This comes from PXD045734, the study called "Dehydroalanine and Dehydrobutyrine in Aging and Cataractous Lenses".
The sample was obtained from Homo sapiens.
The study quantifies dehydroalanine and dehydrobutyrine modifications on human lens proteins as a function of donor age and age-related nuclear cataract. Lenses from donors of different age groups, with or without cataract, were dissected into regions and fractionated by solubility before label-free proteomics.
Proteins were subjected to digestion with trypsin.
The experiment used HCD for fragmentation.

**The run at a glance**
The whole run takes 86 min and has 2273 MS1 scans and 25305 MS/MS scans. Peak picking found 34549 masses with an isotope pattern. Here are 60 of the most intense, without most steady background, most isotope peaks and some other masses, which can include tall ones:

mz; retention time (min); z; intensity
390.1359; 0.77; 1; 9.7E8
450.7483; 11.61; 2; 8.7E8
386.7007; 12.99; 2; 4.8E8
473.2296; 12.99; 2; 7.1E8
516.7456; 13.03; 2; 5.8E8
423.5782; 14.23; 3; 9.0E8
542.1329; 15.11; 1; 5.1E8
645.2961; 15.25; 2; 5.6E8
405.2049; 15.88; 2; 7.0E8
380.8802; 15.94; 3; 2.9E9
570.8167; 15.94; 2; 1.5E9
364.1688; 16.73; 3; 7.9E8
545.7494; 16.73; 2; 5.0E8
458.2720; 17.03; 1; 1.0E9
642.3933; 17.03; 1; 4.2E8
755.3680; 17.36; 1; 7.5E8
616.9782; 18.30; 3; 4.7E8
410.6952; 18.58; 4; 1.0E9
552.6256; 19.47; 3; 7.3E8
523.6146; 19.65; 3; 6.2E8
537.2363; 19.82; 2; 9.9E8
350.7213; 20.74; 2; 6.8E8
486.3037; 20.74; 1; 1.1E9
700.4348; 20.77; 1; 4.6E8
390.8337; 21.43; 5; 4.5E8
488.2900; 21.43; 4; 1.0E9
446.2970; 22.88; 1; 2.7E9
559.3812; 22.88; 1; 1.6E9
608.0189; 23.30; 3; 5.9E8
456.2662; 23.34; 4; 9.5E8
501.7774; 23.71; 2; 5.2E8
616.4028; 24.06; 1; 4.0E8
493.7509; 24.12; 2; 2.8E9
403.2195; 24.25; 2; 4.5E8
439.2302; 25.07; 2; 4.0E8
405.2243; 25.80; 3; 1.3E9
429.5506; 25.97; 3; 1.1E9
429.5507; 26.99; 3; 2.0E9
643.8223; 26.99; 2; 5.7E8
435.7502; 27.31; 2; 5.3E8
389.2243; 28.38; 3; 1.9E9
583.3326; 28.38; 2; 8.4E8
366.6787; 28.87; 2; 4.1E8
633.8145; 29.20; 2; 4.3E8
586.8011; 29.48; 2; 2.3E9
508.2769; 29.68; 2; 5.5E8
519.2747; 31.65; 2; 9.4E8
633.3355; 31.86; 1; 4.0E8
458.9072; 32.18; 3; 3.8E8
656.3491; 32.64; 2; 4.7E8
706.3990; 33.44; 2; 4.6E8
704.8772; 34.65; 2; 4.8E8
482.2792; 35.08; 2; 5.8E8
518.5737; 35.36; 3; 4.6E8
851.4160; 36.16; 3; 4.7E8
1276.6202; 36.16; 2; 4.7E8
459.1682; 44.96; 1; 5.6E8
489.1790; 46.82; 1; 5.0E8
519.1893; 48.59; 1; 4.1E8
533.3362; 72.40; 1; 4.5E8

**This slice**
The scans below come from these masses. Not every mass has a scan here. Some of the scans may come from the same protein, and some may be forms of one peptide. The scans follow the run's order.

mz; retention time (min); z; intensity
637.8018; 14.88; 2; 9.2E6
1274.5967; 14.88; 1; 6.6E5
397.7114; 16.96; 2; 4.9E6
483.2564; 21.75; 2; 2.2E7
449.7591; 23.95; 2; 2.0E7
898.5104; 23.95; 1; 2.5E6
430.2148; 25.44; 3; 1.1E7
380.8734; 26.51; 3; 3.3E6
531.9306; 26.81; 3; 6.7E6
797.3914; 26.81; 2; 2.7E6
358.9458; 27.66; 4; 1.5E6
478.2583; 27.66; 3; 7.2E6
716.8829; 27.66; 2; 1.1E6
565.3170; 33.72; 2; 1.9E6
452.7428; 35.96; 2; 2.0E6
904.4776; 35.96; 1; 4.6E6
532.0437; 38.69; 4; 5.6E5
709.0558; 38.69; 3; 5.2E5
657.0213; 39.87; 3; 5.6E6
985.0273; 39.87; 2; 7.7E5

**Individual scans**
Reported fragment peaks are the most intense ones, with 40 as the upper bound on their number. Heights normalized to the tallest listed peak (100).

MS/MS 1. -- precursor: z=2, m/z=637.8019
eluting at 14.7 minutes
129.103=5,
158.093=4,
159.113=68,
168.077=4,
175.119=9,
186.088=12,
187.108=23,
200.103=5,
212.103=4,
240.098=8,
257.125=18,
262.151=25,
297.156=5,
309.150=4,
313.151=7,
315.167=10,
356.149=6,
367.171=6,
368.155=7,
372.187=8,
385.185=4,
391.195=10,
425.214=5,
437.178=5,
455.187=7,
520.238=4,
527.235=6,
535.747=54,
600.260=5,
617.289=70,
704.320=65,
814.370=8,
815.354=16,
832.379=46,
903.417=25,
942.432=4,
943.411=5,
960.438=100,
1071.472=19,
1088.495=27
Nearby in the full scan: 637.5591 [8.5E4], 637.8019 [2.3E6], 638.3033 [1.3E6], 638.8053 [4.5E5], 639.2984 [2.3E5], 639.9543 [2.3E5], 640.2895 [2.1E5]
Assigned peaks:
ion	m/z
y1-NH3	158.093
a2	159.113
y1	175.119
QG internal	186.088
b2	187.108
AQ internal	200.103
QGA internal	257.125
y2	262.151
b3-H2O	297.156
QSP internal	313.151
b3	315.167
b4	372.187
QGAQ internal	385.185
y3	391.195
b5-H2O	425.214
y4	520.238
y10-H2O^2	535.747
y5-NH3	600.260
y5	617.289
y6	704.320
y7-H2O	814.370
y7-NH3	815.354
y7	832.379
y8	903.417
y9-H2O	942.432
y9-NH3	943.411
y9	960.438
y10-NH3	1071.472
y10	1088.495
Ranking:
1. SVQGAQSPEESR (confidence 99%)
From: Phosphatidylinositol 4-phosphate 5-kinase-like protein 1 (PIP5KL1, Q5T9C9)

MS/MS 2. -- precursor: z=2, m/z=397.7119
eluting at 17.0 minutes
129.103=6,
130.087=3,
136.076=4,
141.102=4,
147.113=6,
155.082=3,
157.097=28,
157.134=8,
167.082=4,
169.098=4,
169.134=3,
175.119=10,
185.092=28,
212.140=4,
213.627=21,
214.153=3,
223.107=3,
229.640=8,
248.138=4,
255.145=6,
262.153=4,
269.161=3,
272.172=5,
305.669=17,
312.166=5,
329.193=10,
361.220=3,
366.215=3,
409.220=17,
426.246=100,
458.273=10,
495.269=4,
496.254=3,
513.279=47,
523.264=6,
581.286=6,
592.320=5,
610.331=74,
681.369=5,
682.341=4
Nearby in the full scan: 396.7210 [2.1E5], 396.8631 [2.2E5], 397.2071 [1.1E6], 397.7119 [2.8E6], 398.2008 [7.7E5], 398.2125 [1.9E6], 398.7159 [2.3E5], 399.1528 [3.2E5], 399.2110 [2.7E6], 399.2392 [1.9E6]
Assigned peaks:
ion	m/z
AP-CO internal	141.102
PG internal	155.082
a2	157.097
b2-H2O	167.082
AP internal	169.098
y1	175.119
b2	185.092
y4^2	213.627
y5-H2O^2	248.138
y2-NH3	255.145
y2	272.172
y6^2	305.669
y3-NH3	312.166
y3	329.193
y4-NH3	409.220
y4	426.246
y5-H2O	495.269
y5-NH3	496.254
y5	513.279
y6-H2O	592.320
y6	610.331
y7	681.369
Ranking:
1. (ac)-AAPSPGPR (confidence 99%)
From: Phosphatidylinositol 4-phosphate 5-kinase-like protein 1 (PIP5KL1, Q5T9C9)

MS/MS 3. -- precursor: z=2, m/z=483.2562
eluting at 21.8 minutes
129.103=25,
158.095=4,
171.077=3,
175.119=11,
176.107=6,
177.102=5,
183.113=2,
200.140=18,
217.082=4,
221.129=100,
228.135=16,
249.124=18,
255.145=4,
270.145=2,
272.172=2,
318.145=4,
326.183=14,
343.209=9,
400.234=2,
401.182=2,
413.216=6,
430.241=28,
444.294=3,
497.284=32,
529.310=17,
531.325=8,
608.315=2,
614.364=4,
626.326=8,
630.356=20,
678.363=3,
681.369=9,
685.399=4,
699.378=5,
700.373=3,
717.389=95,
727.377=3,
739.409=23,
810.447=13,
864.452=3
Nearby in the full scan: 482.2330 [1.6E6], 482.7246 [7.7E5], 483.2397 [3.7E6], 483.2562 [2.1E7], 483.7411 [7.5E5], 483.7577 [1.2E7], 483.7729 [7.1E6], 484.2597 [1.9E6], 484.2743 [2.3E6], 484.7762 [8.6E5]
Assigned peaks:
ion	m/z
y1-NH3	158.095
y1	175.119
a2	221.129
b2	249.124
b3-H2O	318.145
y3-NH3	326.183
y3	343.209
y4-NH3	413.216
y4	430.241
y5	529.310
y6	630.356
y7-H2O	699.378
y7	717.389
y8	864.452
Ranking:
1. TFSTVSPAR (confidence 98%)
From: Phosphatidylinositol 4-phosphate 5-kinase-like protein 1 (PIP5KL1, Q5T9C9)

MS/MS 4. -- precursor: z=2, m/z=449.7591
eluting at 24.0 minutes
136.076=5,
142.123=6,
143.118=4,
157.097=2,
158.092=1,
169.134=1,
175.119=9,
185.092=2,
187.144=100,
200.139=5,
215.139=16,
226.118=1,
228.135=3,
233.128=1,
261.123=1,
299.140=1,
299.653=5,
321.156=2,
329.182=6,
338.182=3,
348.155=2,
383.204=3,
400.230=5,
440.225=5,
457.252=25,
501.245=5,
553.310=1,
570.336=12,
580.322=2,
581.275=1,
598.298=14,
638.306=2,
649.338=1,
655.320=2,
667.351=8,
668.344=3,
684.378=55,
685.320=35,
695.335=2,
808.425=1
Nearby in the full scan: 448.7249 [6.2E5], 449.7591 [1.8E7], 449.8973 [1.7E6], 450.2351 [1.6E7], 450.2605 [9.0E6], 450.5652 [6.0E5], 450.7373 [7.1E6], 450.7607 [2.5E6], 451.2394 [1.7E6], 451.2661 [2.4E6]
Assigned peaks:
ion	m/z
y1-NH3	158.092
y1	175.119
a2	187.144
IN-CO internal	200.139
b2	215.139
PQ internal	226.118
IN internal	228.135
b3	329.182
y3-NH3	383.204
y3	400.230
y4-NH3	440.225
y4	457.252
y5-NH3	553.310
y5	570.336
y6-NH3	667.351
y6	684.378
Ranking:
1. TINLGPQR (confidence 99%)
From: Phosphatidylinositol 4-phosphate 5-kinase-like protein 1 (PIP5KL1, Q5T9C9)

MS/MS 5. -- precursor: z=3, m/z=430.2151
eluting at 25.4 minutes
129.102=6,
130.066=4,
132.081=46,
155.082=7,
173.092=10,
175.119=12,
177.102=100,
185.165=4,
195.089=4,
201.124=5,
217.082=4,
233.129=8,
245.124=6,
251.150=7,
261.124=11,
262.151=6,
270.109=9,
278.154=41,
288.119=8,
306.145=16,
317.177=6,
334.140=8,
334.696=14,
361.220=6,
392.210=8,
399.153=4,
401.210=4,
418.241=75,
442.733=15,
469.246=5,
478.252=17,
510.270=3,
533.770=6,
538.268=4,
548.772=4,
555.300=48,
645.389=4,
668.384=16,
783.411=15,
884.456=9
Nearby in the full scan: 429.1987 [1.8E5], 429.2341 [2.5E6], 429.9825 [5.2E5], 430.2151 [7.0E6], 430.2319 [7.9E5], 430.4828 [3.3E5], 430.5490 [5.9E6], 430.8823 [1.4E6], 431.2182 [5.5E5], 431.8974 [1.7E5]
Assigned peaks:
ion	m/z
AT-H2O internal	155.082
AT internal	173.092
y1	175.119
a1	177.102
HG internal	195.089
TD internal	217.082
y2-NH3	245.124
LH internal	251.150
y2	262.151
ATD-H2O internal	270.109
y5^2	278.154
ATD internal	288.119
a2	306.145
b2	334.140
y6^2	334.696
y3	361.220
y7^2	392.210
y4	418.241
y8^2	442.733
y9-H2O^2	469.246
y9^2	478.252
y10-H2O^2	533.770
y5-NH3	538.268
y5	555.300
y6	668.384
y7	783.411
y8	884.456
Ranking:
1. (cam)-FEATDLHGVSR (confidence 65%)
2. FE(cam)ATDLHGVSR (confidence 5%)
The site of the modification is ambiguous.
From: Lengsin (LGSN, Q5TDP6), if the peptide is right

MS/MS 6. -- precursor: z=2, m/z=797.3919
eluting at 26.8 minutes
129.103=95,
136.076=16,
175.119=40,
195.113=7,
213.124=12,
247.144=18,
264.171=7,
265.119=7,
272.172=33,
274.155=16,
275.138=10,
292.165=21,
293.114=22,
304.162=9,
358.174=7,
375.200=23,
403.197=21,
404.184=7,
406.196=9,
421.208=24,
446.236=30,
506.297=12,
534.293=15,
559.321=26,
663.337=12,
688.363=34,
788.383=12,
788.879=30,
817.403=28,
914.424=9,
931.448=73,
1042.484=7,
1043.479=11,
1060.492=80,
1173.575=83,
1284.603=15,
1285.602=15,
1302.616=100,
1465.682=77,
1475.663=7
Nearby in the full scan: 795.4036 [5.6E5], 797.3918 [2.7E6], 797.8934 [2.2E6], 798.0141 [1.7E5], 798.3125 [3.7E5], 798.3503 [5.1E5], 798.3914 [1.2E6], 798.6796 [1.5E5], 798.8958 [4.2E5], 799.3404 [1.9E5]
Assigned peaks:
ion	m/z
Y immonium	136.076
y1	175.119
a2	264.171
YE-CO internal	265.119
b2-H2O	274.155
b2-NH3	275.138
b2	292.165
YE internal	293.114
y2	304.162
y3-NH3	358.174
y3	375.200
b3-H2O	403.197
b3-NH3	404.184
YEL internal	406.196
b3	421.208
y4	446.236
a4	506.297
b4	534.293
y5	559.321
b5	663.337
y6	688.363
prec-H2O^2	788.383
prec-NH3^2	788.879
y7	817.403
y8-NH3	914.424
y8	931.448
y9-H2O	1042.484
y9	1060.492
y10	1173.575
y11-H2O	1284.603
y11-NH3	1285.602
y11	1302.616
y12	1465.682
Ranking:
1. KYELENEEIAAER (confidence 99%)
From: Lengsin (LGSN, Q5TDP6)

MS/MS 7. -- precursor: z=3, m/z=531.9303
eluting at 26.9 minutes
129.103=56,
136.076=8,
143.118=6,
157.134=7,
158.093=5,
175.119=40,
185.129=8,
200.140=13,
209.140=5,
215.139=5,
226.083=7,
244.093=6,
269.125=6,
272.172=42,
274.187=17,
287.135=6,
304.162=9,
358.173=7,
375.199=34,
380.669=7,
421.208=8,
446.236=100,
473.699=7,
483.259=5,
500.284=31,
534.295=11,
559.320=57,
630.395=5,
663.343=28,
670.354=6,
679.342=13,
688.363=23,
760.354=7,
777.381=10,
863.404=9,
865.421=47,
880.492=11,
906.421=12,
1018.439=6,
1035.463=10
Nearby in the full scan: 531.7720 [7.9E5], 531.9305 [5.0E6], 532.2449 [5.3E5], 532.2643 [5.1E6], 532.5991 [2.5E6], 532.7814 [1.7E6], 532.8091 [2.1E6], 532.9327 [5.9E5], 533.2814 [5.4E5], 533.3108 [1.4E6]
Same neutral mass as scan 6, at another charge and at about the same time. Shared peaks include that scan's b3, b4, y1, y2, y3, y4, y5 and y6.
Assigned peaks:
ion	m/z
Y immonium	136.076
IA-CO internal	157.134
y1-NH3	158.093
y1	175.119
IA internal	185.129
EN-H2O internal	226.083
EN internal	244.093
y2-NH3	287.135
y2	304.162
y3-NH3	358.173
y3	375.199
b3	421.208
y4	446.236
b4	534.295
y5	559.320
y6-H2O	670.354
y6	688.363
b6-NH3	760.354
b6	777.381
b7	906.421
b8-NH3	1018.439
b8	1035.463
Ranking:
1. KYELENEEIAAER (confidence 99%)
From: Lengsin (LGSN, Q5TDP6)

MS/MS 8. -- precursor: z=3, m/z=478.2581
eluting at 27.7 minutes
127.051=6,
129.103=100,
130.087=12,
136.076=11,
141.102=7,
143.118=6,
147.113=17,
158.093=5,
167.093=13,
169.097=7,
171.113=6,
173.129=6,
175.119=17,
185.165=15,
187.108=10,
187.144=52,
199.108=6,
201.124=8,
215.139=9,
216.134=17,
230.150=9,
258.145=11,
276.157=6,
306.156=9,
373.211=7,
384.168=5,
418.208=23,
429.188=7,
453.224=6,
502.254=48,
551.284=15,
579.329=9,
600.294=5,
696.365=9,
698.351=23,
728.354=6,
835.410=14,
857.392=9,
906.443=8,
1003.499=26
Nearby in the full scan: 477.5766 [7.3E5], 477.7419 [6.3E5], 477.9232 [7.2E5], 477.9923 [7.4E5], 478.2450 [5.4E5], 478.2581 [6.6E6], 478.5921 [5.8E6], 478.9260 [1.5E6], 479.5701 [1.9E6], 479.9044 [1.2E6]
Assigned peaks:
ion	m/z
y1-H2O	129.103
y1-NH3	130.087
y1	147.113
b2-NH3	199.108
b2	216.134
y2-H2O	258.145
y2	276.157
PAH internal	306.156
y6^2	418.208
PAHF internal	453.224
y8^2	502.254
y4	551.284
PAHFF internal	600.294
y5	698.351
PAHFFQ internal	728.354
y6	835.410
y7	906.443
y8	1003.499
Ranking:
1. SKTIPAHFFQEK (confidence 99%)
From: Lengsin (LGSN, Q5TDP6)

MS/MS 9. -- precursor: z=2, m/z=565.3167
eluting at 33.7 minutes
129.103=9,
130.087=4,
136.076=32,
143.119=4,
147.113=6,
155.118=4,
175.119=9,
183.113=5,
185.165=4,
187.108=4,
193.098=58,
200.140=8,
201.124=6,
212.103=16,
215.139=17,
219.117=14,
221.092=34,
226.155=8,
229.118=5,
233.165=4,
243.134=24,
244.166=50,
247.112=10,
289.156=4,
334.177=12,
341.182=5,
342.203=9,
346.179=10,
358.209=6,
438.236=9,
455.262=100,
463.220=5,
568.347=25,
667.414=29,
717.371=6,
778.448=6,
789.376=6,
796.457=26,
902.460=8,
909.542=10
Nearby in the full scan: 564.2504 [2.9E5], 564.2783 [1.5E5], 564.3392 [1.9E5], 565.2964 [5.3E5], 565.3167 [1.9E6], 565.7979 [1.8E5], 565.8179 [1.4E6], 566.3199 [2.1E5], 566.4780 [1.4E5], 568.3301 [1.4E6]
Assigned peaks:
ion	m/z
y1-H2O	129.103
y1-NH3	130.087
Y immonium	136.076
y1	147.113
a2	193.098
EV-CO internal	201.124
PN internal	212.103
LE-CO internal	215.139
b2	221.092
y2-H2O	226.155
EV internal	229.118
LE internal	243.134
y2	244.166
b3	334.177
y3-NH3	341.182
LEV internal	342.203
y3	358.209
y4-NH3	438.236
y4	455.262
b4	463.220
y5	568.347
y6	667.414
y7-H2O	778.448
y7	796.457
y8	909.542
Ranking:
1. GYLEVIPNPK (confidence 99%)
From: Lengsin (LGSN, Q5TDP6)

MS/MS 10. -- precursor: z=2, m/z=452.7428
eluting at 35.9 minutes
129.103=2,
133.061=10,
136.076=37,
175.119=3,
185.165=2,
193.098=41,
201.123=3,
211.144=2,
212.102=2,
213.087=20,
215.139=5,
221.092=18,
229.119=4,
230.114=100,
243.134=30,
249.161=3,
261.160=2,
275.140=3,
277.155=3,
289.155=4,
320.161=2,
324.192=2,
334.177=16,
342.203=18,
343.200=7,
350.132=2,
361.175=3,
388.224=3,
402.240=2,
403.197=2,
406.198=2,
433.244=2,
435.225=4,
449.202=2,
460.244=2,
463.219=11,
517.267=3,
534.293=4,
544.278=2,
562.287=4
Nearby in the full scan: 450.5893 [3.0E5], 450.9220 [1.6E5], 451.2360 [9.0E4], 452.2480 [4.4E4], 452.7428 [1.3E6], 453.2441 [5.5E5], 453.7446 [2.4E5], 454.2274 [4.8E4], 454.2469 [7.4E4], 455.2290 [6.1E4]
Against scan 9, this peptide measures about 225.15 Da lighter. Shared peaks include scan 9's b2, b3 and b4. Shifted by that mass: scan 9's y3 to 133.061 (y1 here), y4 to 230.114 (y2 here), y5 to 343.200 (y3 here).
Assigned peaks:
ion	m/z
y1	133.061
Y immonium	136.076
a2	193.098
EV-CO internal	201.123
IP internal	211.144
y2-H2O	212.102
y2-NH3	213.087
LE-CO internal	215.139
b2	221.092
EV internal	229.119
y2	230.114
LE internal	243.134
YL-CO internal	249.161
YL internal	277.155
LEV-H2O internal	324.192
b3	334.177
LEV internal	342.203
y3	343.200
YLE internal	406.198
a4	435.225
b4	463.219
a5	534.293
b5-H2O	544.278
b5	562.287
Ranking:
1. GYLEVIPN (confidence 99%)
From: Lengsin (LGSN, Q5TDP6)

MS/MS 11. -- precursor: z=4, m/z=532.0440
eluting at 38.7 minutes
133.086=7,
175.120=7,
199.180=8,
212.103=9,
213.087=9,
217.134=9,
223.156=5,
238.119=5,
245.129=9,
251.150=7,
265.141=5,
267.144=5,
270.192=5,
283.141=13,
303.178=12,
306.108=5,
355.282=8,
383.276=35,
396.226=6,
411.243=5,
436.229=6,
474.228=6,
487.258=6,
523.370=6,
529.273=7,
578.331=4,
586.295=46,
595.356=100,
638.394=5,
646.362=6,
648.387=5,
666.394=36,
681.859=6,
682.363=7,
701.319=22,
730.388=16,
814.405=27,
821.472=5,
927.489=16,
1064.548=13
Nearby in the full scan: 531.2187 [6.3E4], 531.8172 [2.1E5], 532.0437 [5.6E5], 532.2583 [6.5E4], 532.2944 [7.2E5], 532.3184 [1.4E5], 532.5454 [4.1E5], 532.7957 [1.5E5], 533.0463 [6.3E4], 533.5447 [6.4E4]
Assigned peaks:
ion	m/z
y1	175.120
PN internal	212.103
PD internal	213.087
LH-CO internal	223.156
LH internal	251.150
y4^2	265.141
b2	270.192
APN internal	283.141
y2	303.178
a3	355.282
b3	383.276
PNAL internal	396.226
NALH internal	436.229
y13^3	487.258
y4	529.273
b5-NH3	578.331
y5	586.295
b5	595.356
a6	638.394
PNALHI internal	646.362
b6-H2O	648.387
b6	666.394
y12^2	681.859
y12^2 iso1	682.363
y6	701.319
y13^2	730.388
y7	814.405
y8	927.489
y9	1064.548
Ranking:
1. RLLPDAPNALHILDGPEQR (confidence 99%)
From: Phosphatidylinositol 4-phosphate 5-kinase-like protein 1 (PIP5KL1, Q5T9C9)

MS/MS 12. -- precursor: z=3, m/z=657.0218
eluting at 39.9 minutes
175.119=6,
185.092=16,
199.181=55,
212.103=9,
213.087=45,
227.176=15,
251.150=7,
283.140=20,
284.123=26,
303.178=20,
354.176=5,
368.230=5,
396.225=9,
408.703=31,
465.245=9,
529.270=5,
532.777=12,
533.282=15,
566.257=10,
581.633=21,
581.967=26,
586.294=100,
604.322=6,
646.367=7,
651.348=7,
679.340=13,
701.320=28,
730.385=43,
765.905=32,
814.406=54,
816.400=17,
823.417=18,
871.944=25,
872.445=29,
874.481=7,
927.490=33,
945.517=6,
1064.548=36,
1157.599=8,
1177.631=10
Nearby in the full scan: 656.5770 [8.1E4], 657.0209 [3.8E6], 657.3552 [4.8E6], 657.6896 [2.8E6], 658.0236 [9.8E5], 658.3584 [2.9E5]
Against scan 11, the neutral mass is about 156.10 Da lighter. Shared peaks include scan 11's y2, y4, y5, y6, y7, y8, y9 and y13^2. Moved by the same mass: that scan's b3 to 227.176 (b2 here).
Assigned peaks:
ion	m/z
y1	175.119
PD-CO internal	185.092
a2	199.181
PN internal	212.103
PD internal	213.087
b2	227.176
LH internal	251.150
APN internal	283.140
PDA internal	284.123
y2	303.178
APNA internal	354.176
PNAL internal	396.225
y4	529.270
y9^2	532.777
PNALH internal	533.282
PDAPNA internal	566.257
y16^3	581.633
y16^3 iso1	581.967
y5	586.294
PNALHI internal	646.367
prec-NH3^3	651.348
y6	701.320
y13^2	730.385
y14^2	765.905
y7	814.406
y15^2	823.417
y16^2	871.944
y16^2 iso1	872.445
y8	927.490
y9	1064.548
y10	1177.631
Ranking:
1. LLPDAPNALHILDGPEQR (confidence 99%)
From: Phosphatidylinositol 4-phosphate 5-kinase-like protein 1 (PIP5KL1, Q5T9C9)

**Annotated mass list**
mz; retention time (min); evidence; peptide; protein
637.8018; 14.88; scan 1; SVQGAQSPEESR; PIP5KL1
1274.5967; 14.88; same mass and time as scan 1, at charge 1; SVQGAQSPEESR; PIP5KL1
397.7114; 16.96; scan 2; (ac)-AAPSPGPR; PIP5KL1
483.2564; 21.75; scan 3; TFSTVSPAR; PIP5KL1
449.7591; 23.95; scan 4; TINLGPQR; PIP5KL1
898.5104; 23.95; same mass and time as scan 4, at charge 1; TINLGPQR; PIP5KL1
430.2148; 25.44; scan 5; (cam)-FEATDLHGVSR (uncertain); LGSN, if the peptide is right
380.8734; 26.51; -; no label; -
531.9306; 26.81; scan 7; KYELENEEIAAER; LGSN
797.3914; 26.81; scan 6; KYELENEEIAAER; LGSN
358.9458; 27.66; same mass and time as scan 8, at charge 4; SKTIPAHFFQEK; LGSN
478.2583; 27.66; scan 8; SKTIPAHFFQEK; LGSN
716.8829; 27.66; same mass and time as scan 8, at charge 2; SKTIPAHFFQEK; LGSN
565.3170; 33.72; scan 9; GYLEVIPNPK; LGSN
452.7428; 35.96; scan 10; GYLEVIPN; LGSN
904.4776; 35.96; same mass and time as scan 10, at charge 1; GYLEVIPN; LGSN
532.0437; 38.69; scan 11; RLLPDAPNALHILDGPEQR; PIP5KL1
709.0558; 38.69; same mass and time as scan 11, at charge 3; RLLPDAPNALHILDGPEQR; PIP5KL1
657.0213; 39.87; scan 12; LLPDAPNALHILDGPEQR; PIP5KL1
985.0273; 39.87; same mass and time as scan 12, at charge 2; LLPDAPNALHILDGPEQR; PIP5KL1

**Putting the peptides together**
- Scans 1, 2, 3, 4, 11 and 12: 6 peptides of Phosphatidylinositol 4-phosphate 5-kinase-like protein 1 (PIP5KL1, Q5T9C9). These scans cover residues 2-9, 251-258, 307-318, 323-341 and 372-380 of its 394 residues.
- Scans 6, 7, 8, 9 and 10: 4 peptides of Lengsin (LGSN, Q5TDP6). These scans cover residues 101-112, 122-131 and 489-501 of its 509 residues. Scan 5 may belong here too.